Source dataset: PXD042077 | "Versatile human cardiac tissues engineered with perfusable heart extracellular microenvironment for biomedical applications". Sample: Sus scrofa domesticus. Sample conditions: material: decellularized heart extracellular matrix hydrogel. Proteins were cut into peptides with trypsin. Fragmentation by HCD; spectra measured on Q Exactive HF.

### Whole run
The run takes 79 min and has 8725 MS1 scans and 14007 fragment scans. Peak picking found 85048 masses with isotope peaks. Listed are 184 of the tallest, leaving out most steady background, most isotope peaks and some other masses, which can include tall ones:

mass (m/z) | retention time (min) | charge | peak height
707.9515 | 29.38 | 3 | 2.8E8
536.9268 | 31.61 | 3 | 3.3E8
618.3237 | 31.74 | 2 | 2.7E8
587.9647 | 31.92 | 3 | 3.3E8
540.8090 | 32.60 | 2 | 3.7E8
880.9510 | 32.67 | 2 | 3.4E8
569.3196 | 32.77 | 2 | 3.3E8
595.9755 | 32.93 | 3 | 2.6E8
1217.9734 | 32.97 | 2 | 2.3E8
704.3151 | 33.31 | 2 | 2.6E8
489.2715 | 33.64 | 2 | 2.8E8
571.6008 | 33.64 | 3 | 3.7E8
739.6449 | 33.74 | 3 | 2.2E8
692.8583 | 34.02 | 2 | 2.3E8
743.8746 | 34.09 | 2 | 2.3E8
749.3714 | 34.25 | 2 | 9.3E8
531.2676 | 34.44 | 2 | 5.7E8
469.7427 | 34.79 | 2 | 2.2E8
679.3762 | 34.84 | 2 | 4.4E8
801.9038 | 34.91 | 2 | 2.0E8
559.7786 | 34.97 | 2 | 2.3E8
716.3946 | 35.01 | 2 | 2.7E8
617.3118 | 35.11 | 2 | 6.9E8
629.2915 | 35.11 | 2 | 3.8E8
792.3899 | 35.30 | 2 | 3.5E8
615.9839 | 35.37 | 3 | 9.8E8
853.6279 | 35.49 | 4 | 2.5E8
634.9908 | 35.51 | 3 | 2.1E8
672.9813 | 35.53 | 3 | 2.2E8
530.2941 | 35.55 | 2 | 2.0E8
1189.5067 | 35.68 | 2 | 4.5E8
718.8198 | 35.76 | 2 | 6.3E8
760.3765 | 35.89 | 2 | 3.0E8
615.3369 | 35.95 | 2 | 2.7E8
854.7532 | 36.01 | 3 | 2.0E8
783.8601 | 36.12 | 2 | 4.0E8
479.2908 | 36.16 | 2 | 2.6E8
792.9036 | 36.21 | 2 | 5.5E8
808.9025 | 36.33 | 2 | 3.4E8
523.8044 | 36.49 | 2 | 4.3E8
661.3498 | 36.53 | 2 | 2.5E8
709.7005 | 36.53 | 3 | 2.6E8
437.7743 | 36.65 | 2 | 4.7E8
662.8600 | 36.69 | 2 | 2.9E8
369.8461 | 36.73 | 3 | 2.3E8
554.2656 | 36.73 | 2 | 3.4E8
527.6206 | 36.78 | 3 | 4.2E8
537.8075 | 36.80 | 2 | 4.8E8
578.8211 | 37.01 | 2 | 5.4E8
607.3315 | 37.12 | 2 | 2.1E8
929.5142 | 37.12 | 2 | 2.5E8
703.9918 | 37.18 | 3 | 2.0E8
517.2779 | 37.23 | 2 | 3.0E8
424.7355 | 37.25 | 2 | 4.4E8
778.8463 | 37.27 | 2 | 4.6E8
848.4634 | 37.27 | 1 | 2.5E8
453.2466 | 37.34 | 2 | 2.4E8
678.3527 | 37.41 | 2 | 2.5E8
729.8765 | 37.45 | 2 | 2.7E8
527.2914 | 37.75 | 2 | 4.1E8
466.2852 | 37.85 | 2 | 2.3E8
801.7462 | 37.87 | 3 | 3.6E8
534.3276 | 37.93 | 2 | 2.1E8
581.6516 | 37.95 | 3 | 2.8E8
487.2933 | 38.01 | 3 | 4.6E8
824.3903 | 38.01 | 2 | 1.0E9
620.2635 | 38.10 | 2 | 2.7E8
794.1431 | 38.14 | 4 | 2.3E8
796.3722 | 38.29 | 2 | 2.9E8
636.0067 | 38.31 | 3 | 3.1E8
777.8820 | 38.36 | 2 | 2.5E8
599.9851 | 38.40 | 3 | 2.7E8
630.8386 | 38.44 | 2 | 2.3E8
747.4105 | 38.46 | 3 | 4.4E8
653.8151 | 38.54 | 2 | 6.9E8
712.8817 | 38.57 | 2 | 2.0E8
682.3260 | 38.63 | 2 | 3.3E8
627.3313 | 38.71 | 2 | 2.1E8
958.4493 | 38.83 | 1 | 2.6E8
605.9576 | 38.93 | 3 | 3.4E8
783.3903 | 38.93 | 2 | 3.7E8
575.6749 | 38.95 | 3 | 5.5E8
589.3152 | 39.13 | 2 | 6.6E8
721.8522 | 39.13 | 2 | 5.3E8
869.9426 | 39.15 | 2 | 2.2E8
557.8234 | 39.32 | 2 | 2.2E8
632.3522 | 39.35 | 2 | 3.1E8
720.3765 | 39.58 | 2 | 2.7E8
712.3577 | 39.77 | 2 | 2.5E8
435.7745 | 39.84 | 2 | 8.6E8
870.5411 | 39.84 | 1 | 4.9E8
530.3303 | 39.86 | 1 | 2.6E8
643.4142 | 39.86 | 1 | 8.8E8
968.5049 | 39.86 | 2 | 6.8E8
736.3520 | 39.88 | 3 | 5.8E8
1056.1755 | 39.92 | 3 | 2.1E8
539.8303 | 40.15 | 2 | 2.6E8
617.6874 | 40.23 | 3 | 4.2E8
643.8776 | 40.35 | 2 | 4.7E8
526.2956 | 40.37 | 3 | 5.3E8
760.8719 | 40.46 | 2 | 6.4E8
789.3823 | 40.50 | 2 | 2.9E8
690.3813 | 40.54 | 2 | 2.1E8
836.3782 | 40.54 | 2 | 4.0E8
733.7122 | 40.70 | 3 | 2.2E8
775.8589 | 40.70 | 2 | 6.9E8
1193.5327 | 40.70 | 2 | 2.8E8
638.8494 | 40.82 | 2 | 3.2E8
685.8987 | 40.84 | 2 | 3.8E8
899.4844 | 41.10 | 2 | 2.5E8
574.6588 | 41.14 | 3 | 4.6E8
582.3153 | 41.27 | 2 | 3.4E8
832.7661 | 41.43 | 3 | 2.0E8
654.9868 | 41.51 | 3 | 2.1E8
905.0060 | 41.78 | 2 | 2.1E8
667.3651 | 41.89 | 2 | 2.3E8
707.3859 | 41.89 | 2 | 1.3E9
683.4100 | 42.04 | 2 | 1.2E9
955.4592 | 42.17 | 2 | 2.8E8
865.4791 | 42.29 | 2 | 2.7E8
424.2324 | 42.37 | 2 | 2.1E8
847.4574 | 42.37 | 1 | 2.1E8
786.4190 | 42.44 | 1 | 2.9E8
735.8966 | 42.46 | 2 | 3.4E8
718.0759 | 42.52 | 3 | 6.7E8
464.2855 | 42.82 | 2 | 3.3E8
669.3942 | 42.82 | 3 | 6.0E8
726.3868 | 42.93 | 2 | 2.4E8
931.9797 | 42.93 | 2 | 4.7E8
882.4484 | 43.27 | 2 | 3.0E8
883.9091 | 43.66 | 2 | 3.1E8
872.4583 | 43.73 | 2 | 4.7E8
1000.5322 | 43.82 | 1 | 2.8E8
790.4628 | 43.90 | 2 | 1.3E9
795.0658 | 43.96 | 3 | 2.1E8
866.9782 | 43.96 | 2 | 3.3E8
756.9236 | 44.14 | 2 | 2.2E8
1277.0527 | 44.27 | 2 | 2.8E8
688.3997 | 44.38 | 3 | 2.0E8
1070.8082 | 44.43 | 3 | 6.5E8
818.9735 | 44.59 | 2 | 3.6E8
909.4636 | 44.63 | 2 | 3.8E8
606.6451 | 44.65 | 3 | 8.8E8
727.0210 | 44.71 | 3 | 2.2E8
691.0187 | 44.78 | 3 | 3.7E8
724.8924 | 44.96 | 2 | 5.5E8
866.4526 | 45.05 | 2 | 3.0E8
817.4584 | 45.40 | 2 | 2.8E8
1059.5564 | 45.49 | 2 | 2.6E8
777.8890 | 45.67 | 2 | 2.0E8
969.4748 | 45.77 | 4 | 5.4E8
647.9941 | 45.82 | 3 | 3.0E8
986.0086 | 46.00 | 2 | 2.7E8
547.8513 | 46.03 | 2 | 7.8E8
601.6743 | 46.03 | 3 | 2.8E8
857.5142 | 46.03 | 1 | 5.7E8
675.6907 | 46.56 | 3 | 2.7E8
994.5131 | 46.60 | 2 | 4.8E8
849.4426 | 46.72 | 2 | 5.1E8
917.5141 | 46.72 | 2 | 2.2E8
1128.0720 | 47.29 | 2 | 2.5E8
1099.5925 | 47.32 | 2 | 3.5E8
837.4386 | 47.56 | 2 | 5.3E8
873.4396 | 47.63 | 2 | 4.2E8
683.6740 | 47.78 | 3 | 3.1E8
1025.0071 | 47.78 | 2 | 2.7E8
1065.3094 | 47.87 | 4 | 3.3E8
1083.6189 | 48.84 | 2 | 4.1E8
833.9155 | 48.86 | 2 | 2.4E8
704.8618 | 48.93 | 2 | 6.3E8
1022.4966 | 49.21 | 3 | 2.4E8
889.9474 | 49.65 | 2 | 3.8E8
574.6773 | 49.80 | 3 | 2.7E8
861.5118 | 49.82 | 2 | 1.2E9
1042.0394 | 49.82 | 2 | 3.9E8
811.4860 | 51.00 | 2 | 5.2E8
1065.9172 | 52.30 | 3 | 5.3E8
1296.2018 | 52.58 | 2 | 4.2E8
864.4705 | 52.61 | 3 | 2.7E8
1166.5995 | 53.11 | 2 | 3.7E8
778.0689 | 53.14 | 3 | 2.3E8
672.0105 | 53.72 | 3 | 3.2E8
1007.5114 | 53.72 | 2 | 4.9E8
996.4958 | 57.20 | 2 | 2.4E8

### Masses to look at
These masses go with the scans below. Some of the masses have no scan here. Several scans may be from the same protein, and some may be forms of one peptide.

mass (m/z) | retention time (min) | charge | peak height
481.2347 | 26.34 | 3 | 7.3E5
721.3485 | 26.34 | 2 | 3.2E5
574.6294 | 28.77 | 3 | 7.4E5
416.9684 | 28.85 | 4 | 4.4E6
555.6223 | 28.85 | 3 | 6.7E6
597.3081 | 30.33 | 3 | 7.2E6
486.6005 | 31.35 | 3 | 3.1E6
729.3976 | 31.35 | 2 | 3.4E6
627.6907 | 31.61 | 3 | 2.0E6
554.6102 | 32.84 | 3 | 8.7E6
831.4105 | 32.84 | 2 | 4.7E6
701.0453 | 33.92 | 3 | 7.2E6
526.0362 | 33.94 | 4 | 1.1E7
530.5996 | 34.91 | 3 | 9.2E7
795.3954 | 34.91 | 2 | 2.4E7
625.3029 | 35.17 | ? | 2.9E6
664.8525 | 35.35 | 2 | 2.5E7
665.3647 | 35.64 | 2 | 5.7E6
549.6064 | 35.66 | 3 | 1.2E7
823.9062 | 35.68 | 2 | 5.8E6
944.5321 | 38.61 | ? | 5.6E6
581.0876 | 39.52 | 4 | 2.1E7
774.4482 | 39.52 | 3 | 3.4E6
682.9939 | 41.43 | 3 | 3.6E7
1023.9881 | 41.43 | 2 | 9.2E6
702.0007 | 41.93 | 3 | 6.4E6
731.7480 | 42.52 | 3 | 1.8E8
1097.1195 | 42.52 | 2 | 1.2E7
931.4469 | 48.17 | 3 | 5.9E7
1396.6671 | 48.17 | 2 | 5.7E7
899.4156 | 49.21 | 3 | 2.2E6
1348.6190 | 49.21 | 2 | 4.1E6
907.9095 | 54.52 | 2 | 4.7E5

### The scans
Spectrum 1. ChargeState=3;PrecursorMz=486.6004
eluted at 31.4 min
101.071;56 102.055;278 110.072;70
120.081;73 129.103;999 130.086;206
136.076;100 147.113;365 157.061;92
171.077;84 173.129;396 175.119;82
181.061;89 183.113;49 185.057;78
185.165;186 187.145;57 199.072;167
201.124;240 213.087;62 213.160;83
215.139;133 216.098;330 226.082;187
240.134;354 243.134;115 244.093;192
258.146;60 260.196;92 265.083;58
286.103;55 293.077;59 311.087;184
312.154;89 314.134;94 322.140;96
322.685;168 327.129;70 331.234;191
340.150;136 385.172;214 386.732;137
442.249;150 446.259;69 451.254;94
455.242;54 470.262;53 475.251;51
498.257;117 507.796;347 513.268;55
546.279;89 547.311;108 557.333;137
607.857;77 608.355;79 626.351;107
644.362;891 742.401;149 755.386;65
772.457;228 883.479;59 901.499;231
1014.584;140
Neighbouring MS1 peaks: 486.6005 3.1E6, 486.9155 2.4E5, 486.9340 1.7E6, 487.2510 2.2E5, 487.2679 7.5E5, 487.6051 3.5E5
Peak assignments: 102.055 (E immonium), 129.103 (y1-H2O), 130.086 (y1-NH3), 147.113 (y1), 173.129 (internal-TV-CO), 183.113 (internal-TV-H2O), 185.165 (internal-VI-CO), 201.124 (internal-TV), 213.160 (internal-VI), 215.139 (internal-IE-CO), 216.098 (a2), 226.082 (b2-H2O), 240.134 (internal-EK-H2O), 243.134 (internal-IE), 244.093 (b2), 258.146 (internal-EK), 260.196 (y2), 314.134 (internal-PTD), 322.685 (y6^2), 327.129 (b3-H2O), 331.234 (y3), 385.172 (internal-PTDA), 386.732 (y7^2), 442.249 (y8-H2O^2), 446.259 (y4), 451.254 (y8^2), 498.257 (b9-NH3^2), 507.796 (y9^2), 547.311 (y5), 557.333 (y10^2), 607.857 (y11^2), 608.355 (y11^2 iso1), 626.351 (y6-H2O), 644.362 (y6), 772.457 (y7), 901.499 (y8), 1014.584 (y9)
Likeliest peptide: NETVIEKPTDALK
Reliability: firm

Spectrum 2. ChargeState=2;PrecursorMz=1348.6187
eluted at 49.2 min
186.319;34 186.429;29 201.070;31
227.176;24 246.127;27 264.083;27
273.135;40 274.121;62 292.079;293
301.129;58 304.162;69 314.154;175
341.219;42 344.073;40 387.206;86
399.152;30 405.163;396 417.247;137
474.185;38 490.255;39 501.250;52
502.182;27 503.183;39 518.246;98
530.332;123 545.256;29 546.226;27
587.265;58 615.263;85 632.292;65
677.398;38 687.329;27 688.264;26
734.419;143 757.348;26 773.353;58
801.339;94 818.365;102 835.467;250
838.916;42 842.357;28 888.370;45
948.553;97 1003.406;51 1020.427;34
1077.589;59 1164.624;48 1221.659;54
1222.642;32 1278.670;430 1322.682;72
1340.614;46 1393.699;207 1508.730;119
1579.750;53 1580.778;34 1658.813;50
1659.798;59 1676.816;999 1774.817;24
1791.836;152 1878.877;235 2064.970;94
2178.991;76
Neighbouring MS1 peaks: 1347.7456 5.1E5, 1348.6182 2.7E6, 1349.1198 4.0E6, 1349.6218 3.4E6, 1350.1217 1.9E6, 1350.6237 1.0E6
Peak assignments: 227.176 (internal-LL), 246.127 (internal-C(cam)L-CO), 264.083 (a2), 273.135 (internal-NW-CO), 274.121 (internal-C(cam)L), 292.079 (b2), 301.129 (internal-NW), 304.162 (y2), 341.219 (internal-LLN), 387.206 (internal-C(cam)LL), 399.152 (internal-DPAD), 405.163 (b3), 417.247 (y3), 490.255 (a4), 501.250 (internal-C(cam)LLN), 518.246 (b4), 530.332 (y4), 615.263 (b5-NH3), 632.292 (b5), 677.398 (y5), 734.419 (y6), 801.339 (b6-NH3), 818.365 (b6), 835.467 (y7), 838.916 (y16^2), 888.370 (b7-NH3), 948.553 (y8), 1003.406 (b8-NH3), 1020.427 (b8), 1077.589 (y9), 1164.624 (y10), 1221.659 (y11), 1278.670 (y12), 1393.699 (y13), 1508.730 (y14), 1579.750 (y15), 1658.813 (y16-H2O), 1659.798 (y16-NH3), 1676.816 (y16), 1774.817 (y17-NH3), 1791.836 (y17), 1878.877 (y18), 2064.970 (y19), 2178.991 (y20)
Likeliest peptide: MC(cam)LLNWSDPADDGGSEITGFIIER
Reliability: firm

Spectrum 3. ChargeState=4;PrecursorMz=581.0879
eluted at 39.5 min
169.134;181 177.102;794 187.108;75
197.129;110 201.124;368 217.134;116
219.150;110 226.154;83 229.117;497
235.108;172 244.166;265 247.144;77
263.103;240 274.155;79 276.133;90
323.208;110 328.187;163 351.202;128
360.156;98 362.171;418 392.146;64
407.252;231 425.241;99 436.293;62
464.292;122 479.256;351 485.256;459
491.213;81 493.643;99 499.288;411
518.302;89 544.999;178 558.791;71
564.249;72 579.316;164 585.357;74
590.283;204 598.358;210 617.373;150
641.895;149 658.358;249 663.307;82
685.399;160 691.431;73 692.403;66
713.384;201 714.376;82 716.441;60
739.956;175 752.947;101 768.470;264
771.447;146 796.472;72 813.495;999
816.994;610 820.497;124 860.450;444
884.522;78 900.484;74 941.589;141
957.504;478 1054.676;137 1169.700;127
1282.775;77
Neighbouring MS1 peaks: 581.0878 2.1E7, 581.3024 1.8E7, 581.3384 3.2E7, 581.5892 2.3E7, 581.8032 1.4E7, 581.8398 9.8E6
Peak assignments: 201.124 (a2), 229.117 (b2), 328.187 (b3), 351.202 (internal-VPGP), 362.171 (internal-VFD), 407.252 (y7^2), 425.241 (internal-PVLD), 491.213 (internal-EVFD), 493.643 (y13^3), 499.288 (y18^4), 518.302 (y4), 544.999 (y15^3), 579.316 (internal-PGPVLD), 585.357 (y10^2), 590.283 (b5), 617.373 (y5), 641.895 (y11^2), 691.431 (y12^2), 716.441 (y6), 739.956 (y13^2), 768.470 (y14^2), 796.472 (y7-NH3), 813.495 (y7), 816.994 (y15^2), 941.589 (y8), 1054.676 (y9), 1169.700 (y10), 1282.775 (y11)
Likeliest peptide: VEVFDVPGPVLDLKPVVTNRK
Reliability: firm

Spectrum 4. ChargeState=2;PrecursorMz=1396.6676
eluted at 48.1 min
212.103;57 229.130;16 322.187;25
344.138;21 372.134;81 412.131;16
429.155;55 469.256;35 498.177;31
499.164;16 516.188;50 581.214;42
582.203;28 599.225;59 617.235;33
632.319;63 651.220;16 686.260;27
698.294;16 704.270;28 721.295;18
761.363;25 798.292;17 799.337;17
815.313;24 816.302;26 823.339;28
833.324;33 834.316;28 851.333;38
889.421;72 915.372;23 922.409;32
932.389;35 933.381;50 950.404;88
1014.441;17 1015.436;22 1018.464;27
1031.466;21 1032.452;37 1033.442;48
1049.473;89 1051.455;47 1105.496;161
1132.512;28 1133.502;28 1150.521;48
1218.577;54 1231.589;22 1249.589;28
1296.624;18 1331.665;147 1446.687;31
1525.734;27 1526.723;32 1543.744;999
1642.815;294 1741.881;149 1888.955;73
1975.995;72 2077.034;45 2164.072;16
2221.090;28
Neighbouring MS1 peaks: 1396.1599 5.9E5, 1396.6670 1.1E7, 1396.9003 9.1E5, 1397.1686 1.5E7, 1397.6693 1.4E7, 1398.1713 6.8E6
Peak assignments: 212.103 (internal-PN), 322.187 (y2), 372.134 (internal-PNC(cam)), 429.155 (internal-PNC(cam)G), 469.256 (y3), 516.188 (internal-PNC(cam)GS), 617.235 (internal-PNC(cam)GST), 632.319 (y4), 698.294 (b7-H2O), 761.363 (y5), 799.337 (b8-H2O), 889.421 (y6), 1018.464 (y7), 1033.442 (b10-H2O), 1051.455 (b10), 1105.496 (y8), 1132.512 (b11-H2O), 1133.502 (b11-NH3), 1150.521 (b11), 1218.577 (y9), 1231.589 (b12-H2O), 1249.589 (b12), 1331.665 (y10), 1446.687 (y11), 1525.734 (y12-H2O), 1526.723 (y12-NH3), 1543.744 (y12), 1642.815 (y13), 1741.881 (y14), 1888.955 (y15), 1975.995 (y16), 2077.034 (y17), 2164.072 (y18), 2221.090 (y19)
Likeliest peptide: VTPNC(cam)GSTSFVVPDLISEQEYFFR
Reliability: firm

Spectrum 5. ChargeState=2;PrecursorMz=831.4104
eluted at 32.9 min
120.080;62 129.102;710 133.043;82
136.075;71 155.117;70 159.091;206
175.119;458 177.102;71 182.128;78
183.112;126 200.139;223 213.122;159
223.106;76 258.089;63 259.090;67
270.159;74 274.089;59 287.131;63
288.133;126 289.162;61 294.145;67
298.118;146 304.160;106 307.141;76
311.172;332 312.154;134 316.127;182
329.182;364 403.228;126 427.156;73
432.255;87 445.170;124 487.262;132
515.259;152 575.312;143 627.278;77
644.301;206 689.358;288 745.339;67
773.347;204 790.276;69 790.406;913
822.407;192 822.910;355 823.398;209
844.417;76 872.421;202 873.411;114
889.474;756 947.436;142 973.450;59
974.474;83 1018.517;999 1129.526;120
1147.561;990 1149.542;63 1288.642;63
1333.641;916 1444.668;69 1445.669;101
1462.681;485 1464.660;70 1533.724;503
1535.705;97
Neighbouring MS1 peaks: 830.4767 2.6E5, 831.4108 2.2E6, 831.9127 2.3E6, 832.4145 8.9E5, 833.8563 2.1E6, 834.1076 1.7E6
Peak assignments: 159.091 (W immonium), 175.119 (y1), 182.128 (b2-H2O), 183.112 (b2-NH3), 200.139 (b2), 259.090 (internal-EE), 288.133 (internal-EW-CO), 298.118 (internal-EW-H2O), 304.160 (y2), 311.172 (b3-H2O), 312.154 (b3-NH3), 316.127 (internal-EW), 329.182 (b3), 403.228 (y3), 445.170 (internal-EWE), 515.259 (b4), 575.312 (y5), 627.278 (b5-NH3), 644.301 (b5), 689.358 (y6), 773.347 (b6), 790.406 (y7), 822.407 (p-H2O^2), 822.910 (p-H2O^2 iso1), 844.417 (a7), 872.421 (b7), 889.474 (y8), 1018.517 (y9), 1147.561 (y10), 1333.641 (y11), 1444.668 (y12-H2O), 1445.669 (y12-H2O iso1), 1462.681 (y12), 1533.724 (y13)
Likeliest peptide: KAEWEEVTNTAVER
Reliability: firm

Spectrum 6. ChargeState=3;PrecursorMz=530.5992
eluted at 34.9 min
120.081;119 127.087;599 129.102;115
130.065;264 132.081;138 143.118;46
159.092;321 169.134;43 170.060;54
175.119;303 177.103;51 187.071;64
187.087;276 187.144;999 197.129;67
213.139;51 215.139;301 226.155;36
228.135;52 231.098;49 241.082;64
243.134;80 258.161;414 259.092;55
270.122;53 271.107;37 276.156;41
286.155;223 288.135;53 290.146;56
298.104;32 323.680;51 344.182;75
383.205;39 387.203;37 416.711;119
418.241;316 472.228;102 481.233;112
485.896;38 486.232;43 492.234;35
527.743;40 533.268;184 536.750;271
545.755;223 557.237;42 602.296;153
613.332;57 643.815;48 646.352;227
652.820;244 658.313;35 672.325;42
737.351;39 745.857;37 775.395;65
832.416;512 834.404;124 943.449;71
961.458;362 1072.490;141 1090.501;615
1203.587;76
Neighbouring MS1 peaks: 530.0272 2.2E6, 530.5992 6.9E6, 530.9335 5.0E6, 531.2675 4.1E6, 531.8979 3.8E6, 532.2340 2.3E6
Peak assignments: 159.092 (W immonium), 175.119 (y1), 187.071 (internal-EG), 187.144 (internal-TI-CO), 197.129 (internal-TI-H2O), 215.139 (internal-TI), 231.098 (internal-EE-CO), 241.082 (internal-EE-H2O), 243.134 (internal-IE), 258.161 (a2), 259.092 (internal-EE), 270.122 (internal-WT-H2O), 286.155 (b2), 288.135 (internal-WT), 290.146 (y2), 323.680 (y5^2), 344.182 (internal-TIE), 387.203 (b3), 416.711 (y7^2), 418.241 (y3), 472.228 (y8-H2O^2), 481.233 (y8^2), 533.268 (y4), 536.750 (y9-H2O^2), 545.755 (y9^2), 602.296 (y10^2), 643.815 (y11-H2O^2), 646.352 (y5), 652.820 (y11^2), 737.351 (y12-NH3^2), 745.857 (y12^2), 775.395 (y6), 832.416 (y7), 943.449 (y8-H2O), 961.458 (y8), 1072.490 (y9-H2O), 1090.501 (y9), 1203.587 (y10)
Likeliest peptide: VWTIEEGELDKDR
Reliability: firm

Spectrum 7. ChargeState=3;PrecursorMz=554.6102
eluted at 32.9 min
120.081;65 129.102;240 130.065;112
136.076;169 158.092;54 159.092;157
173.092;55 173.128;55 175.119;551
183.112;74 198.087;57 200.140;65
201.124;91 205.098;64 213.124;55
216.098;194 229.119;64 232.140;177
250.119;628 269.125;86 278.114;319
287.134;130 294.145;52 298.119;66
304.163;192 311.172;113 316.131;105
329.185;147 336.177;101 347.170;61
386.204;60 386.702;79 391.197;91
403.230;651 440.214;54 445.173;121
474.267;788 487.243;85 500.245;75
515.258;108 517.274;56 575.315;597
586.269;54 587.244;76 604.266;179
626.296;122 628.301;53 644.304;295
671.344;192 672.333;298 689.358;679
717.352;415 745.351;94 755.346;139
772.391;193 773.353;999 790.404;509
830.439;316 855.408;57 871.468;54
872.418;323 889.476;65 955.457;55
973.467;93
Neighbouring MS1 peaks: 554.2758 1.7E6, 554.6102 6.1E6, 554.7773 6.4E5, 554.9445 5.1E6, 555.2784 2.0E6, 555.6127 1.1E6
Same neutral mass as scan 5, in a different charge state and at about the same time. The peaks in common include that scan's b7, y1, y2, y3, y5, y6, y7 and y8.
Peak assignments: 158.092 (y1-NH3), 159.092 (W immonium), 173.092 (internal-TA), 173.128 (internal-VT-CO), 175.119 (y1), 183.112 (b2-NH3), 198.087 (internal-TN-H2O), 200.140 (b2), 201.124 (internal-VT), 216.098 (internal-TN), 229.119 (internal-EV), 287.134 (y2-NH3), 298.119 (internal-EW-H2O), 304.163 (y2), 311.172 (b3-H2O), 316.131 (internal-EW), 329.185 (b3), 336.177 (y6-H2O^2), 386.204 (y3-NH3), 386.702 (y7-H2O^2), 403.230 (y3), 445.173 (internal-EWE), 474.267 (y4), 487.243 (b8^2), 515.258 (b4), 575.315 (y5), 586.269 (b10-NH3^2), 626.296 (b5-H2O), 644.304 (b5), 671.344 (y6-H2O), 672.333 (y6-NH3), 689.358 (y6), 745.351 (a6), 755.346 (b6-H2O), 772.391 (y7-H2O), 773.353 (b6), 790.404 (y7), 871.468 (y8-H2O), 872.418 (b7), 889.476 (y8), 955.457 (b8-H2O), 973.467 (b8)
Likeliest peptide: KAEWEEVTNTAVER
Reliability: firm

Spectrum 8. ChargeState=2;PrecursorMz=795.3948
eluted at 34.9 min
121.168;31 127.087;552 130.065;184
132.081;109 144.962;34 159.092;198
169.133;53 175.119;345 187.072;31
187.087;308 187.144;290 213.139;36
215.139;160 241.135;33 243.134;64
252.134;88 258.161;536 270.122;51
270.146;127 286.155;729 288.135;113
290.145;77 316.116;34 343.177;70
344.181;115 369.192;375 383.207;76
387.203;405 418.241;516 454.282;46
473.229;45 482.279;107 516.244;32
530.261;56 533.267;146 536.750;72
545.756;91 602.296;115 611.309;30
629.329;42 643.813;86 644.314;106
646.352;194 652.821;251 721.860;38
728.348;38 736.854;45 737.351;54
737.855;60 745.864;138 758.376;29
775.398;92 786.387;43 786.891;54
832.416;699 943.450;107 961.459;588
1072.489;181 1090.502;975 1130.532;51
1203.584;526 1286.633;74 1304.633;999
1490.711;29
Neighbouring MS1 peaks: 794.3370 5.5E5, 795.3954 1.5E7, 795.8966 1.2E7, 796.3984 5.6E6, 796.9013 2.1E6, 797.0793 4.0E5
The same neutral mass as scan 6, in a different charge state and at about the same time. The peaks in common include scan 6's y7, y8, y9, y9^2, y10, y10^2, y11^2 and y12^2.
Peak assignments: 159.092 (W immonium), 175.119 (y1), 187.072 (internal-EG), 187.144 (internal-TI-CO), 215.139 (internal-TI), 243.134 (internal-IE), 258.161 (a2), 270.122 (internal-WT-H2O), 286.155 (b2), 288.135 (internal-WT), 290.145 (y2), 316.116 (internal-EEG), 344.181 (internal-TIE), 369.192 (b3-H2O), 387.203 (b3), 418.241 (y3), 482.279 (b4-H2O), 516.244 (y4-NH3), 530.261 (internal-WTIE), 533.267 (y4), 536.750 (y9-H2O^2), 545.756 (y9^2), 602.296 (y10^2), 629.329 (b5), 643.813 (y11-H2O^2), 644.314 (y11-H2O^2 iso1), 646.352 (y5), 652.821 (y11^2), 736.854 (y12-H2O^2), 737.351 (y12-NH3^2), 737.855 (y12-NH3^2 iso1), 745.864 (y12^2), 758.376 (b6), 775.398 (y6), 786.387 (p-H2O^2), 786.891 (p-H2O^2 iso1), 832.416 (y7), 943.450 (y8-H2O), 961.459 (y8), 1072.489 (y9-H2O), 1090.502 (y9), 1203.584 (y10), 1286.633 (y11-H2O), 1304.633 (y11), 1490.711 (y12)
Likeliest peptide: VWTIEEGELDKDR
Reliability: firm

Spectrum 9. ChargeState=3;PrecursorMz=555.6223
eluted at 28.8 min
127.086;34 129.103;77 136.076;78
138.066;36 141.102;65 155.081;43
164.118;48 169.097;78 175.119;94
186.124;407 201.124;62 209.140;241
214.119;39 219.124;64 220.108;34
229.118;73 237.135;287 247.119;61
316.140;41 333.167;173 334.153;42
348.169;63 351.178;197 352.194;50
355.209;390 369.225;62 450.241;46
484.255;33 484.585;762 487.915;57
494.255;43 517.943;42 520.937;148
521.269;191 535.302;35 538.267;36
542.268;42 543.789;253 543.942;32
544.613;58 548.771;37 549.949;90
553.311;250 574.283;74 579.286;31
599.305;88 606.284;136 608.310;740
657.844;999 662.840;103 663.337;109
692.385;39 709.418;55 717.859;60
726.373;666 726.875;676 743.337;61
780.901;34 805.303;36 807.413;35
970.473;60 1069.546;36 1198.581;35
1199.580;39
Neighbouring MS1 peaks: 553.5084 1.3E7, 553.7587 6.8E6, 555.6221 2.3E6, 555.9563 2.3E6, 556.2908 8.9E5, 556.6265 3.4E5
Peak assignments: 136.076 (Y immonium), 175.119 (y1), 186.124 (a2), 201.124 (internal-VE-CO), 209.140 (internal-VH-CO), 214.119 (b2), 229.118 (internal-VE), 237.135 (internal-VH), 333.167 (b3-H2O), 334.153 (b3-NH3), 351.178 (b3), 352.194 (y3-NH3), 355.209 (y6^2), 369.225 (y3), 484.585 (y12^3), 494.255 (y8^2), 535.302 (y5-H2O), 543.789 (y9^2), 549.949 (p-NH3^3), 553.311 (y5), 579.286 (b5), 599.305 (y10-H2O^2), 608.310 (y10^2), 657.844 (y11^2), 692.385 (y6-NH3), 717.859 (y12-NH3^2), 726.373 (y12^2), 726.875 (y12^2 iso1), 807.413 (y7-NH3), 970.473 (y8-NH3), 1069.546 (y9-NH3), 1198.581 (y10-NH3), 1199.580 (y10-NH3 iso1)
Likeliest peptide: NVHVEVYDRPSPPR
Reliability: firm

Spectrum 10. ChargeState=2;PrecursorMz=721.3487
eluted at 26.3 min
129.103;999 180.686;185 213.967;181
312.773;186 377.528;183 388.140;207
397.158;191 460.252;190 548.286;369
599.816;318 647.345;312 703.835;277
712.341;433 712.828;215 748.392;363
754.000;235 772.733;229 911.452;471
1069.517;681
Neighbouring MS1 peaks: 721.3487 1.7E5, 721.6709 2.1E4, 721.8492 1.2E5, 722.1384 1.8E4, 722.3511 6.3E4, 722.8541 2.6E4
Peak assignments: 548.286 (y5), 647.345 (y6), 712.341 (p-H2O^2), 712.828 (p-NH3^2), 748.392 (y7), 911.452 (y8), 1069.517 (y10)
Likeliest peptide: EDKGTYTVTASNR
Reliability: good

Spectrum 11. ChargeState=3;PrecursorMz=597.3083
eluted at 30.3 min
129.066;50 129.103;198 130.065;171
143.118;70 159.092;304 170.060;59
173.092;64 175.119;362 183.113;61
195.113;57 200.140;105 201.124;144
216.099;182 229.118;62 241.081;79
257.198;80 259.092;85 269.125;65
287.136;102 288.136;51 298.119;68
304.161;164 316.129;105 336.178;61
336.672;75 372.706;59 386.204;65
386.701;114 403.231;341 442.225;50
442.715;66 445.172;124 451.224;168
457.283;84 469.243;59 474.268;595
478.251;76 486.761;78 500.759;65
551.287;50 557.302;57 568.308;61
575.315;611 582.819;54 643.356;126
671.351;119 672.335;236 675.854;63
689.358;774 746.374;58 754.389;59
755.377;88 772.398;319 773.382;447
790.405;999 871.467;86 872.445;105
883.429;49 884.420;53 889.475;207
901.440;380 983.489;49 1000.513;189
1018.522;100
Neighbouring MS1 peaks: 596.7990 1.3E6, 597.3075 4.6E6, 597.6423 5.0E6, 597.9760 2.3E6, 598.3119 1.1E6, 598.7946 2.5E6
Relative to scan 7, this peptide measures about 128.09 Da heavier. Recurring here: scan 7's y1, y2, y3, y4, y5, y6, y7 and y8. Shifted by that mass: that scan's b3 to 457.283 (b4 here), b4 to 643.356 (b5 here), b5 to 772.398 (b6 here), b6 to 901.440 (b7 here), b7 to 1000.513 (b8 here).
Peak assignments: 129.103 (b2^2), 159.092 (W immonium), 173.092 (internal-TA), 175.119 (y1), 183.113 (internal-VT-H2O), 200.140 (internal-KA), 201.124 (internal-VT), 216.099 (internal-TN), 229.118 (internal-EV), 241.081 (internal-EE-H2O), 257.198 (b2), 259.092 (internal-EE), 287.136 (y2-NH3), 288.136 (internal-EW-CO), 298.119 (internal-EW-H2O), 304.161 (y2), 316.129 (internal-EW), 336.178 (y6-H2O^2), 336.672 (y6-NH3^2), 386.204 (y3-NH3), 386.701 (b6^2), 403.231 (y3), 442.225 (b7-H2O^2), 442.715 (b7-NH3^2), 445.172 (internal-EWE), 451.224 (b7^2), 457.283 (b4), 474.268 (y4), 500.759 (b8^2), 551.287 (b9^2), 557.302 (y5-H2O), 575.315 (y5), 643.356 (b5), 671.351 (y6-H2O), 672.335 (y6-NH3), 689.358 (y6), 754.389 (b6-H2O), 755.377 (b6-NH3), 772.398 (b6), 773.382 (y7-NH3), 790.405 (y7), 871.467 (y8-H2O), 872.445 (y8-NH3), 883.429 (b7-H2O), 884.420 (b7-NH3), 889.475 (y8), 901.440 (b7), 983.489 (b8-NH3), 1000.513 (b8), 1018.522 (y9)
Likeliest peptide: KKAEWEEVTNTAVER
Reliability: firm

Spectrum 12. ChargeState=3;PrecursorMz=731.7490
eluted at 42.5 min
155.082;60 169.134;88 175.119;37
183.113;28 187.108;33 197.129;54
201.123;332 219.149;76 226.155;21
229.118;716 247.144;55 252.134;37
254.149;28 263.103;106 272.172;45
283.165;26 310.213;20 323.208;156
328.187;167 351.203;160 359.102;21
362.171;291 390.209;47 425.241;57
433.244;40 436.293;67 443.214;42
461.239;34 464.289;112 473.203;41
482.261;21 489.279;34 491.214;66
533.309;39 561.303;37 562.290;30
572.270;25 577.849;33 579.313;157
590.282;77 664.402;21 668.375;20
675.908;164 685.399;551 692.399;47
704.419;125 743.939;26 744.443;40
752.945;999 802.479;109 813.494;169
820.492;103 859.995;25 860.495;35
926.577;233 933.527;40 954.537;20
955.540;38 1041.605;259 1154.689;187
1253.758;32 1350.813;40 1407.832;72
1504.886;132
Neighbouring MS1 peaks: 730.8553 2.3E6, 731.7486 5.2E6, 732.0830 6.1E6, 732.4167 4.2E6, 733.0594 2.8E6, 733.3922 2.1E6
Against scan 3, the neutral mass is about 128.10 Da lighter. Shared peaks include that scan's b2, b3 and b5. Moved by the same mass: scan 3's y4 to 390.209 (y3 here), y5 to 489.279 (y4 here), y7 to 685.399 (y6 here), y8 to 813.494 (y7 here), y9 to 926.577 (y8 here).
Peak assignments: 155.082 (internal-PG), 169.134 (internal-VP-CO), 175.119 (y1), 197.129 (internal-VP), 201.123 (a2), 219.149 (internal-VF-CO), 226.155 (internal-KP), 229.118 (b2), 247.144 (internal-VF), 252.134 (internal-PGP), 254.149 (internal-VPG), 263.103 (internal-FD), 310.213 (internal-PVL), 328.187 (b3), 351.203 (internal-VPGP), 362.171 (internal-VFD), 390.209 (y3), 425.241 (internal-PVLD), 461.239 (internal-VFDV), 464.289 (internal-PGPVL), 489.279 (y4), 491.214 (internal-EVFD), 562.290 (a5), 572.270 (b5-H2O), 577.849 (y10^2), 579.313 (internal-PGPVLD), 590.282 (b5), 668.375 (y6-NH3), 675.908 (y12^2), 685.399 (y6), 704.419 (y13^2), 743.939 (y14-H2O^2), 744.443 (y14-H2O^2 iso1), 752.945 (y14^2), 802.479 (y15^2), 813.494 (y7), 859.995 (y16^2), 860.495 (y16^2 iso1), 926.577 (y8), 933.527 (y17^2), 1041.605 (y9), 1154.689 (y10), 1253.758 (y11), 1350.813 (y12), 1407.832 (y13), 1504.886 (y14)
Likeliest peptide: VEVFDVPGPVLDLKPVVTNR
Reliability: firm

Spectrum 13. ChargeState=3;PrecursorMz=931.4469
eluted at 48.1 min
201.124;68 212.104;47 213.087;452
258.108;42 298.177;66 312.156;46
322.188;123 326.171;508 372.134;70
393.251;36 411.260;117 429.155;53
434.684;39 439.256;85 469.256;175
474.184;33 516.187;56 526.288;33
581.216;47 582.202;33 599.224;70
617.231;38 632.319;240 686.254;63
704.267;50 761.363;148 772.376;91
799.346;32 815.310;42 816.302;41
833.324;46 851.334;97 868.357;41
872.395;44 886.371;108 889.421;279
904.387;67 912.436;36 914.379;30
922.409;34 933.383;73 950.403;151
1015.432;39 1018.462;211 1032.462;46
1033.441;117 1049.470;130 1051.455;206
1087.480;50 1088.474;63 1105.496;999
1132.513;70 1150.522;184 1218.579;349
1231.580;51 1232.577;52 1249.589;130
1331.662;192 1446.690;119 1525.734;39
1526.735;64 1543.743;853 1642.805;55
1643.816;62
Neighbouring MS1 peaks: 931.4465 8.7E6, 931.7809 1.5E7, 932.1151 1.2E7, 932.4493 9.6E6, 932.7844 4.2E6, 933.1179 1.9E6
Same neutral mass as scan 4, at another charge and at about the same time. Shared peaks include scan 4's y6, y7, y8, y9, y10, y11, y12 and y13.
Peak assignments: 201.124 (b2), 212.104 (internal-PN), 213.087 (internal-PD), 258.108 (internal-EQ), 298.177 (b3), 312.156 (internal-VPD), 322.188 (y2), 326.171 (internal-PDL), 372.134 (internal-PNC(cam)), 429.155 (internal-PNC(cam)G), 439.256 (internal-PDLI), 469.256 (y3), 474.184 (internal-SEQE), 516.187 (internal-PNC(cam)GS), 526.288 (internal-PDLIS), 617.231 (internal-PNC(cam)GST), 632.319 (y4), 761.363 (y5), 772.376 (y12^2), 799.346 (b8-H2O), 872.395 (y6-NH3), 886.371 (b9-H2O), 889.421 (y6), 904.387 (b9), 1018.462 (y7), 1033.441 (b10-H2O), 1051.455 (b10), 1087.480 (y8-H2O), 1088.474 (y8-NH3), 1105.496 (y8), 1132.513 (b11-H2O), 1150.522 (b11), 1218.579 (y9), 1231.580 (b12-H2O), 1232.577 (b12-H2O iso1), 1249.589 (b12), 1331.662 (y10), 1446.690 (y11), 1525.734 (y12-H2O), 1526.735 (y12-H2O iso1), 1543.743 (y12), 1642.805 (y13), 1643.816 (y13 iso1)
Likeliest peptide: VTPNC(cam)GSTSFVVPDLISEQEYFFR
Reliability: firm

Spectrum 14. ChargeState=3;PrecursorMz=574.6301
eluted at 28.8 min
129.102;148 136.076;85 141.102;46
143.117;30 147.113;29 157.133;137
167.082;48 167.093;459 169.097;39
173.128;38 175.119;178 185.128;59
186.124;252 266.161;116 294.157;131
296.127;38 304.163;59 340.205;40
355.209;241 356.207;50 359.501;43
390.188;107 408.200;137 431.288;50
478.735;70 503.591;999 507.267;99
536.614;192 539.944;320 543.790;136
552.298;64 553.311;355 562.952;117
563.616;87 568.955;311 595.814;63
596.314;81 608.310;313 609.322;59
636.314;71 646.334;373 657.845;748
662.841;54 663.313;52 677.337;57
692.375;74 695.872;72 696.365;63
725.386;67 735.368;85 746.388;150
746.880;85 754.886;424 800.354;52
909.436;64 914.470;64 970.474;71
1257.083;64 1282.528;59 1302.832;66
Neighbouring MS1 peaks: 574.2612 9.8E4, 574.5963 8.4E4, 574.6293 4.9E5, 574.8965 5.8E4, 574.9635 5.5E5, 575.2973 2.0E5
Against scan 9, this peptide measures about 57.02 Da heavier. Shared peaks include that scan's y1, y5, y6^2, y9^2, y10^2 and y11^2. Moved by the same mass, divided by the ion's charge: that scan's b3 to 408.200, b5 to 636.314, y12^2 to 754.886, y12^3 to 503.591.
Peak assignments: 136.076 (Y immonium), 175.119 (y1), 186.124 (a2), 266.161 (internal-VH(cam)-CO), 294.157 (internal-VH(cam)), 355.209 (y6^2), 390.188 (b3-H2O), 408.200 (b3), 503.591 (y12^3), 507.267 (b4), 536.614 (y13^3), 543.790 (y9^2), 553.311 (y5), 568.955 (p-NH3^3), 608.310 (y10^2), 636.314 (b5), 657.845 (y11^2), 677.337 (b11^2), 754.886 (y12^2), 970.474 (y8-NH3)
Likeliest peptide: NVH(cam)VEVYDRPSPPR
Reliability: fair

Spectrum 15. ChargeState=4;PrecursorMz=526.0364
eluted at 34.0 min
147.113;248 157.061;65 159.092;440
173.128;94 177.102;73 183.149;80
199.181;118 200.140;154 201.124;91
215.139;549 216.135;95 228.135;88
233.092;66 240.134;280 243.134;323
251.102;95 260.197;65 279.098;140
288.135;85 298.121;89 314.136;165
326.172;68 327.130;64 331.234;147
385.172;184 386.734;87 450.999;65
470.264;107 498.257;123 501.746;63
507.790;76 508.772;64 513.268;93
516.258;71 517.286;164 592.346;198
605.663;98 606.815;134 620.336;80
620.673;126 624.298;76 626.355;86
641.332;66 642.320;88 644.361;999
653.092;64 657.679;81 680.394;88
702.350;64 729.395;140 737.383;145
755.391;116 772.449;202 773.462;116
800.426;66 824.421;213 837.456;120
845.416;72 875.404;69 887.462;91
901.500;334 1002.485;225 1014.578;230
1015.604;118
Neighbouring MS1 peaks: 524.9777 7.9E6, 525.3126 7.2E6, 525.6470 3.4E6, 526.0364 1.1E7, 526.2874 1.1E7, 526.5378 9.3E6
Against scan 1, the neutral mass is about 643.34 Da heavier. Shared peaks include that scan's y2, y3, y6, y7, y7^2, y8, y9 and y9^2.
Peak assignments: 147.113 (y1), 159.092 (W immonium), 173.128 (internal-TV-CO), 201.124 (internal-TV), 215.139 (a2), 216.135 (internal-SK), 243.134 (b2), 260.197 (y2), 314.136 (internal-PTD), 331.234 (y3), 385.172 (internal-PTDA), 386.734 (y7^2), 498.257 (internal-PTDAL), 507.790 (y9^2), 516.258 (internal-WSKN), 620.336 (y16^3), 620.673 (y16^3 iso1), 626.355 (y6-H2O), 644.361 (y6), 729.395 (b12^2), 772.449 (y7), 901.500 (y8), 1014.578 (y9)
Likeliest peptide: IEWSKNETVIEKPTDALK
Reliability: good

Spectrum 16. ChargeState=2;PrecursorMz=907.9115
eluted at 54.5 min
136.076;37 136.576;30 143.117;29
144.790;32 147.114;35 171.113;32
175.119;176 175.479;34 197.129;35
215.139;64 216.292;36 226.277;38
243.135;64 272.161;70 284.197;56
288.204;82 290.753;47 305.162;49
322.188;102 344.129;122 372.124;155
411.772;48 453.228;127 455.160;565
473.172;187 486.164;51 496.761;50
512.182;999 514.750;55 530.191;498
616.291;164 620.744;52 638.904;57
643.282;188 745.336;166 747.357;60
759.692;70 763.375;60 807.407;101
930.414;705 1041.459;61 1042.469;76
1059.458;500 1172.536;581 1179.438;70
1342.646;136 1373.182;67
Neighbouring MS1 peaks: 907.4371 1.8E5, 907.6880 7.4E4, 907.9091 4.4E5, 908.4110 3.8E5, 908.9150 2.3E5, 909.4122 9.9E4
Peak assignments: 136.076 (Y immonium), 143.117 (internal-GL-CO), 171.113 (internal-GL), 175.119 (y1), 197.129 (internal-IT-H2O), 215.139 (internal-IT), 243.135 (internal-LE), 272.161 (internal-ITG), 284.197 (internal-GLL), 305.162 (y2-NH3), 322.188 (y2), 344.129 (a3), 372.124 (b3), 453.228 (y3), 455.160 (b4-H2O), 473.172 (b4), 512.182 (b5-H2O), 530.191 (b5), 616.291 (y4), 643.282 (b6), 745.336 (y5), 930.414 (y7), 1041.459 (y8-H2O), 1042.469 (y8-H2O iso1), 1059.458 (y8), 1172.536 (y9), 1342.646 (y11)
Likeliest peptide: C(pyrocam)DITGLLEGQEYMFR
Reliability: fair

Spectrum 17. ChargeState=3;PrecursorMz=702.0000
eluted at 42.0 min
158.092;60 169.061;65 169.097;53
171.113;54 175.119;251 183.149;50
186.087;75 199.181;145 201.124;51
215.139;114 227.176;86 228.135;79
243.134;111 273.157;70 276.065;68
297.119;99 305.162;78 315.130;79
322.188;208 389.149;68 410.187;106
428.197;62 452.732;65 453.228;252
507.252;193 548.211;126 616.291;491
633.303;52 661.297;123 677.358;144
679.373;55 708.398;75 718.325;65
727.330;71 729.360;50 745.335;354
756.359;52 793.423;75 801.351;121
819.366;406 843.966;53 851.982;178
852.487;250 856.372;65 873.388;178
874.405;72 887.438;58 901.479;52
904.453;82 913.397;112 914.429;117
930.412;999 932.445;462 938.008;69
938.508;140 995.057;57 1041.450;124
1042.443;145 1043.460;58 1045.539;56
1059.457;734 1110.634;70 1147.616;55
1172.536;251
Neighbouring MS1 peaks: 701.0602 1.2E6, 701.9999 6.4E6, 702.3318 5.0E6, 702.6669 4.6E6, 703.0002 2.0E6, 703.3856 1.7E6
Peak assignments: 158.092 (y1-NH3), 171.113 (internal-GL), 175.119 (y1), 186.087 (internal-GQ), 199.181 (internal-LL-CO), 215.139 (internal-IT), 227.176 (internal-LL), 243.134 (internal-LE), 273.157 (b2), 276.065 (internal-C(cam)D), 297.119 (internal-EGQ-H2O), 305.162 (y2-NH3), 315.130 (internal-EGQ), 322.188 (y2), 389.149 (internal-C(cam)DI), 410.187 (b7^2), 428.197 (y6-H2O^2), 453.228 (y3), 548.211 (b4), 616.291 (y4), 633.303 (a5), 661.297 (b5), 727.330 (y5-H2O), 745.335 (y5), 801.351 (b7-H2O), 819.366 (b7), 856.372 (y6-NH3), 873.388 (y6), 904.453 (a8), 913.397 (y7-NH3), 914.429 (b8-H2O), 930.412 (y7), 932.445 (b8), 1041.450 (y8-H2O), 1042.443 (y8-NH3), 1045.539 (b9), 1059.457 (y8), 1172.536 (y9)
Likeliest peptide: (cam)-SKC(cam)DITGLLEGQEYMFR
Reliability: fair

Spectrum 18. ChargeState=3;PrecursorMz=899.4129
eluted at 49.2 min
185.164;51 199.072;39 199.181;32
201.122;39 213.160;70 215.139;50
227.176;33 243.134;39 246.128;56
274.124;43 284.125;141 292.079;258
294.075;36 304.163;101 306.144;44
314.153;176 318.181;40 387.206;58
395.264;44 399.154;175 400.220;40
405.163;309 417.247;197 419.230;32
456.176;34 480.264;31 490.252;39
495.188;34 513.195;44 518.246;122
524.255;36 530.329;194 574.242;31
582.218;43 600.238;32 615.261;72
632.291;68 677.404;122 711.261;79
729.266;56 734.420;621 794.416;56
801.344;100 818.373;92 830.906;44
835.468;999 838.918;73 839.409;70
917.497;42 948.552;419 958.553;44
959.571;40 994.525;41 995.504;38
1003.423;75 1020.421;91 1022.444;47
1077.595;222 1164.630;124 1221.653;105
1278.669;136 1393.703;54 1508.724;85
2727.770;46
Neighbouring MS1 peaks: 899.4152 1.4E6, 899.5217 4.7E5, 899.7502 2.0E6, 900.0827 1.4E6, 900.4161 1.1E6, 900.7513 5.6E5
The same neutral mass as scan 2, in a different charge state and at about the same time. Shared peaks include that scan's y8, y9, y10, y11, y12, y13, y14 and y16^2.
Peak assignments: 199.181 (internal-LL-CO), 215.139 (internal-IT), 227.176 (internal-LL), 243.134 (internal-EI), 246.128 (internal-C(cam)L-CO), 274.124 (internal-C(cam)L), 284.125 (internal-DPA), 292.079 (b2), 304.163 (y2), 306.144 (internal-TGF), 318.181 (internal-GFI), 387.206 (internal-C(cam)LL), 399.154 (internal-DPAD), 400.220 (y3-NH3), 405.163 (b3), 417.247 (y3), 419.230 (internal-ITGF), 456.176 (internal-PADDG), 490.252 (a4), 513.195 (internal-PADDGG), 518.246 (b4), 530.329 (y4), 615.261 (b5-NH3), 632.291 (b5), 677.404 (y5), 734.420 (y6), 801.344 (b6-NH3), 818.373 (b6), 835.468 (y7), 838.918 (y16^2), 948.552 (y8), 1020.421 (b8), 1077.595 (y9), 1164.630 (y10), 1221.653 (y11), 1278.669 (y12), 1393.703 (y13), 1508.724 (y14)
Likeliest peptide: MC(cam)LLNWSDPADDGGSEITGFIIER
Reliability: good

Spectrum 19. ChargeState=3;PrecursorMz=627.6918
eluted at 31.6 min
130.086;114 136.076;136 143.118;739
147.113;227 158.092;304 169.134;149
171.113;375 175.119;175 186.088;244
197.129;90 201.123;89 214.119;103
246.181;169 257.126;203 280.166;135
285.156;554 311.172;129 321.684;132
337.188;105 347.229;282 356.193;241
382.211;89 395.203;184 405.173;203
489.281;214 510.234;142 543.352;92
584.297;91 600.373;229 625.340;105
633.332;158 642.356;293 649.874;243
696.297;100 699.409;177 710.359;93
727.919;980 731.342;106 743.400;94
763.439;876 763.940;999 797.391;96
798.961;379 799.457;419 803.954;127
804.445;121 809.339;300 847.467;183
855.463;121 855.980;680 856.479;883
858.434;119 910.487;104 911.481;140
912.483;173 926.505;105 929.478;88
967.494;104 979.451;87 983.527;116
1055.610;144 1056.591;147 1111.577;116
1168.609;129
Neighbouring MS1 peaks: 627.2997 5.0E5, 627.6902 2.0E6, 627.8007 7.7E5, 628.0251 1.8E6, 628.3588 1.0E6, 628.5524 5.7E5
Peak assignments: 130.086 (y1-NH3), 143.118 (a2), 147.113 (y1), 158.092 (internal-NA-CO), 169.134 (internal-PV-CO), 171.113 (b2), 186.088 (internal-NA), 197.129 (internal-PV), 201.123 (internal-TV), 214.119 (internal-VN), 246.181 (y2), 257.126 (internal-NAA), 285.156 (b3), 347.229 (y3), 356.193 (b4), 543.352 (y5), 600.373 (y6), 649.874 (y13^2), 699.409 (y14^2), 727.919 (y15^2), 763.439 (y16^2), 763.940 (y16^2 iso1), 798.961 (y17^2), 799.457 (y17^2 iso1), 847.467 (y18-NH3^2), 855.980 (y18^2), 856.479 (y18^2 iso1), 1055.610 (y11)
Likeliest peptide: AVNAAGVSRPSATVGPVTVK
Reliability: firm

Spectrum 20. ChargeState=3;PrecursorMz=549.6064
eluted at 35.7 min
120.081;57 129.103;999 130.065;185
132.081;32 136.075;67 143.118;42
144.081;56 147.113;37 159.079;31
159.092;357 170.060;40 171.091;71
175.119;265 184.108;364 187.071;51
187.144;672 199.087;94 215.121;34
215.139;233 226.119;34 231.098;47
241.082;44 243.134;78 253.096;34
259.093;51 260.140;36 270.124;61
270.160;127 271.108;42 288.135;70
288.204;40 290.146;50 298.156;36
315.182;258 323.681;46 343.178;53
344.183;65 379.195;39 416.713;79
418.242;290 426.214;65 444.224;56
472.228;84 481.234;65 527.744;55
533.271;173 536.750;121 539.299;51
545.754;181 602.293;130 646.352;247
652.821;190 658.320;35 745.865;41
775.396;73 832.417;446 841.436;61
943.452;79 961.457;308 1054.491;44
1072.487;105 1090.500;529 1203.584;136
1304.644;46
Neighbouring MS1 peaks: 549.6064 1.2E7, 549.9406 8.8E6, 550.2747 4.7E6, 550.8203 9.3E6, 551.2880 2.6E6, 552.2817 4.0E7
Compared with scan 6, this peptide measures about 57.02 Da heavier. Recurring here: that scan's y8, y8^2, y9, y9^2, y10, y10^2, y11^2 and y12^2. Shifted by that mass: that scan's b2 to 343.178, b3 to 444.224.
Peak assignments: 129.103 (a1), 159.092 (W immonium), 175.119 (y1), 187.071 (internal-EG), 187.144 (internal-TI-CO), 215.139 (internal-TI), 231.098 (internal-EE-CO), 241.082 (internal-EE-H2O), 243.134 (internal-IE), 259.093 (internal-EE), 260.140 (internal-WT-CO), 270.124 (internal-WT-H2O), 288.135 (internal-WT), 290.146 (y2), 315.182 (a2), 323.681 (y5^2), 343.178 (b2), 344.183 (internal-TIE), 379.195 (y6-H2O^2), 416.713 (y7^2), 418.242 (y3), 426.214 (b3-H2O), 444.224 (b3), 472.228 (y8-H2O^2), 481.234 (y8^2), 533.271 (y4), 536.750 (y9-H2O^2), 539.299 (b4-H2O), 545.754 (y9^2), 602.293 (y10^2), 646.352 (y5), 652.821 (y11^2), 745.865 (y12^2), 775.396 (y6), 832.417 (y7), 943.452 (y8-H2O), 961.457 (y8), 1072.487 (y9-H2O), 1090.500 (y9), 1203.584 (y10), 1304.644 (y11)
Likeliest peptide: (cam)-VWTIEEGELDKDR
Reliability: good

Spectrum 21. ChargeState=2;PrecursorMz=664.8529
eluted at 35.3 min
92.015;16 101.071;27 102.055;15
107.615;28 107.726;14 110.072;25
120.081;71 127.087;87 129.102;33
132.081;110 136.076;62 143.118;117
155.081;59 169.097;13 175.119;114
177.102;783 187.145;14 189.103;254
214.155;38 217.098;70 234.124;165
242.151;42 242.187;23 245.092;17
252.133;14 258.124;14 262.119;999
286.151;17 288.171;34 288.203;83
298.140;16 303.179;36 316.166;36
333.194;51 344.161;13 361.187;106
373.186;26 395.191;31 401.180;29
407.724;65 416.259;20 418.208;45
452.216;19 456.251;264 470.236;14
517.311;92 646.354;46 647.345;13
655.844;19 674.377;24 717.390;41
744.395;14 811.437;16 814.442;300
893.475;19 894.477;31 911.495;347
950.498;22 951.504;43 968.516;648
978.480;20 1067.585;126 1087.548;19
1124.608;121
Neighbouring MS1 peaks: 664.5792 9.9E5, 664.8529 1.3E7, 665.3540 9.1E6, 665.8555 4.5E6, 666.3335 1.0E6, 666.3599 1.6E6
Peak assignments: 101.071 (Q immonium), 102.055 (E immonium), 120.081 (F immonium), 127.087 (internal-GP-CO), 155.081 (internal-GP), 169.097 (internal-PA), 175.119 (y1), 177.102 (a1), 214.155 (internal-IQ-CO), 234.124 (a2), 242.151 (internal-IQ), 252.133 (internal-GPP), 262.119 (b2), 286.151 (y2-NH3), 298.140 (internal-PAE), 303.179 (y2), 333.194 (a3), 361.187 (b3), 395.191 (internal-PPAE), 407.724 (y7^2), 416.259 (y3), 418.208 (b4), 456.251 (y8^2), 517.311 (y4), 646.354 (y5), 655.844 (p-H2O^2), 717.390 (y6), 814.442 (y7), 894.477 (y8-NH3), 911.495 (y8), 950.498 (y9-H2O), 968.516 (y9), 1067.585 (y10), 1124.608 (y11)
Likeliest peptide: (cam)-FGVGPPAETIQR
Reliability: good

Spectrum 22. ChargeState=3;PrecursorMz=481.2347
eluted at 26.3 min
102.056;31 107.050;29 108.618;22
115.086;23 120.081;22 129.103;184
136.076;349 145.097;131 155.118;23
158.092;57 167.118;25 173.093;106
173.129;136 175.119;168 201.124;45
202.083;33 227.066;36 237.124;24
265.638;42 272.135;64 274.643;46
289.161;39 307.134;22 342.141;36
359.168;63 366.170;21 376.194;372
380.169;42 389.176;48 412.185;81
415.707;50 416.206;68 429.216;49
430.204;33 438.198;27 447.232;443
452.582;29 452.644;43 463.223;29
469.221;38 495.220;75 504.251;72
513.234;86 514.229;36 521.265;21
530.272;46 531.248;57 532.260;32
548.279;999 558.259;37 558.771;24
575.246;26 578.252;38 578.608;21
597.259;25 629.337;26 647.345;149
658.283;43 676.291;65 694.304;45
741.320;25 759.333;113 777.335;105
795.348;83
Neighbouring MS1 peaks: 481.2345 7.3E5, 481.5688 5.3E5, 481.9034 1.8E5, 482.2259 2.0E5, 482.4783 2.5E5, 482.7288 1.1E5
Peak assignments: 102.056 (a1), 136.076 (Y immonium), 145.097 (internal-TA-CO), 158.092 (y1-NH3), 173.093 (internal-TA), 173.129 (internal-TV-CO), 175.119 (y1), 201.124 (internal-TV), 202.083 (internal-SN), 227.066 (b2-H2O), 265.638 (y5-H2O^2), 272.135 (y2-NH3), 274.643 (y5^2), 289.161 (y2), 359.168 (y3-NH3), 376.194 (y3), 389.176 (b7-H2O^2), 412.185 (b4-H2O), 429.216 (y4-H2O), 430.204 (y4-NH3), 447.232 (y4), 513.234 (b5-H2O), 530.272 (y5-H2O), 548.279 (y5), 629.337 (y6-H2O), 647.345 (y6), 676.291 (b6-H2O), 694.304 (b6), 777.335 (b7-H2O), 795.348 (b7)
Likeliest peptide: EDKGTYTVTASNR
Reliability: firm

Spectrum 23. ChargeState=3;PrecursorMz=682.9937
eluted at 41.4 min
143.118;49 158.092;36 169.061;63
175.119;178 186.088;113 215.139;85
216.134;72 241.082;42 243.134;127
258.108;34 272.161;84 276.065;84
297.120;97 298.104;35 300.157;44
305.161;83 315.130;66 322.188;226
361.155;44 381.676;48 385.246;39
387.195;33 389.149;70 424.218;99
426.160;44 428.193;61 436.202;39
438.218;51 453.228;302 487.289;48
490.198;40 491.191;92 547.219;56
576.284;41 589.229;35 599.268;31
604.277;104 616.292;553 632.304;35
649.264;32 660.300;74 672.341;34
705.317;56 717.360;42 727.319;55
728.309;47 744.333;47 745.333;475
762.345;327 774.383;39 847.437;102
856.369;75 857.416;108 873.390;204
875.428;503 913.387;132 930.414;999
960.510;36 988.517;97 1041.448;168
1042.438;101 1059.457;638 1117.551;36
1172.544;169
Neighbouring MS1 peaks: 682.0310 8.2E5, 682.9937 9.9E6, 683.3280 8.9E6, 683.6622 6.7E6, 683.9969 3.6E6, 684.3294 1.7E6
Peak assignments: 158.092 (y1-NH3), 175.119 (y1), 186.088 (internal-GQ), 215.139 (internal-IT), 216.134 (b2), 243.134 (internal-LE), 258.108 (internal-QE), 272.161 (internal-ITG), 276.065 (internal-C(cam)D), 297.120 (internal-EGQ-H2O), 300.157 (internal-LEG), 305.161 (y2-NH3), 315.130 (internal-EGQ), 322.188 (y2), 381.676 (b7^2), 385.246 (internal-ITGL), 389.149 (internal-C(cam)DI), 428.193 (y6-H2O^2), 436.202 (y3-NH3), 438.218 (b8^2), 453.228 (y3), 490.198 (internal-C(cam)DIT), 491.191 (b4), 576.284 (a5), 599.268 (y4-NH3), 604.277 (b5), 616.292 (y4), 705.317 (b6), 727.319 (y5-H2O), 728.309 (y5-NH3), 744.333 (b7-H2O), 745.333 (y5), 762.345 (b7), 847.437 (a8), 856.369 (y6-NH3), 857.416 (b8-H2O), 873.390 (y6), 875.428 (b8), 913.387 (y7-NH3), 930.414 (y7), 988.517 (b9), 1041.448 (y8-H2O), 1042.438 (y8-NH3), 1059.457 (y8), 1117.551 (b10), 1172.544 (y9)
Likeliest peptide: SKC(cam)DITGLLEGQEYMFR
Reliability: firm

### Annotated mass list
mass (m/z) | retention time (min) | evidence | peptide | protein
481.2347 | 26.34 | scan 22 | EDKGTYTVTASNR | Titin (A0A8D0P1X1)
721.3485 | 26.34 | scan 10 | EDKGTYTVTASNR | Titin (A0A8D0P1X1)
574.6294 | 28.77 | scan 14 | NVH(cam)VEVYDRPSPPR (uncertain) | Titin (A0A8D0P1X1), if the peptide is right
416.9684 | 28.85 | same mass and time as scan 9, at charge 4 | NVHVEVYDRPSPPR | Titin (A0A8D0P1X1)
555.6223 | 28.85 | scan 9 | NVHVEVYDRPSPPR | Titin (A0A8D0P1X1)
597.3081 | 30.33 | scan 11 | KKAEWEEVTNTAVER | Titin (A0A8D0P1X1)
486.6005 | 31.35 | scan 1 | NETVIEKPTDALK | Titin (A0A8D0P1X1)
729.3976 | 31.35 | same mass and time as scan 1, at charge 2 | NETVIEKPTDALK | Titin (A0A8D0P1X1)
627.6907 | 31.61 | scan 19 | AVNAAGVSRPSATVGPVTVK | Titin (A0A8D0P1X1)
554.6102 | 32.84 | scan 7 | KAEWEEVTNTAVER | Titin (A0A8D0P1X1)
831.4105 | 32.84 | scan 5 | KAEWEEVTNTAVER | Titin (A0A8D0P1X1)
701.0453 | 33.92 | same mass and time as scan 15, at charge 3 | IEWSKNETVIEKPTDALK | Titin (A0A8D0P1X1)
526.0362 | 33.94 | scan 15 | IEWSKNETVIEKPTDALK | Titin (A0A8D0P1X1)
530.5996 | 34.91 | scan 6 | VWTIEEGELDKDR | Titin (A0A8D0P1X1)
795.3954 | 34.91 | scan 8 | VWTIEEGELDKDR | Titin (A0A8D0P1X1)
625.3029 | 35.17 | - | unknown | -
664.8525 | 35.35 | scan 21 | (cam)-FGVGPPAETIQR | Titin (A0A8D0P1X1)
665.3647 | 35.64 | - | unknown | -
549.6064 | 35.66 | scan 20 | (cam)-VWTIEEGELDKDR | Titin (A0A8D0P1X1)
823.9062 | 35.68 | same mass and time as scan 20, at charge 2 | (cam)-VWTIEEGELDKDR | Titin (A0A8D0P1X1)
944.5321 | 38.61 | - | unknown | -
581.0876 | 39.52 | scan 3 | VEVFDVPGPVLDLKPVVTNRK | Titin (A0A8D0P1X1)
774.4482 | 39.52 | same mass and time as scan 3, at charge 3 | VEVFDVPGPVLDLKPVVTNRK | Titin (A0A8D0P1X1)
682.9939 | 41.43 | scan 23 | SKC(cam)DITGLLEGQEYMFR | Titin (A0A8D0P1X1)
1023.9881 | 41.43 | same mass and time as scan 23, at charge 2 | SKC(cam)DITGLLEGQEYMFR | Titin (A0A8D0P1X1)
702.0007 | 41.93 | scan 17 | (cam)-SKC(cam)DITGLLEGQEYMFR (uncertain) | Titin (A0A8D0P1X1), if the peptide is right
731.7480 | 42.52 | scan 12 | VEVFDVPGPVLDLKPVVTNR | Titin (A0A8D0P1X1)
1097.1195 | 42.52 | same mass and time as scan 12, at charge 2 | VEVFDVPGPVLDLKPVVTNR | Titin (A0A8D0P1X1)
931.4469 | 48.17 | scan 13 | VTPNC(cam)GSTSFVVPDLISEQEYFFR | Titin (A0A8D0P1X1)
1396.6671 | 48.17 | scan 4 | VTPNC(cam)GSTSFVVPDLISEQEYFFR | Titin (A0A8D0P1X1)
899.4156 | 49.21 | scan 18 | MC(cam)LLNWSDPADDGGSEITGFIIER | Titin (A0A8D0P1X1)
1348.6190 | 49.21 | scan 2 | MC(cam)LLNWSDPADDGGSEITGFIIER | Titin (A0A8D0P1X1)
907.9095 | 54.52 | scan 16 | C(pyrocam)DITGLLEGQEYMFR (uncertain) | Titin (A0A8D0P1X1), if the peptide is right

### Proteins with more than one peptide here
- Scans 1, 2, 3, 4, 5, 6, 7, 8, 9, 10, 11, 12, 13, 15, 18, 19, 20, 21, 22 and 23: 14 peptides of Titin (A0A8D0P1X1). These scans cover residues 8745-8757, 8799-8843, 8860-8876, 9038-9055, 9078-9090, 9097-9110, 9150-9164, 9569-9592, 9599-9610 and 9701-9720 of its 27034 residues. Scans 14, 16 and 17 may belong here too.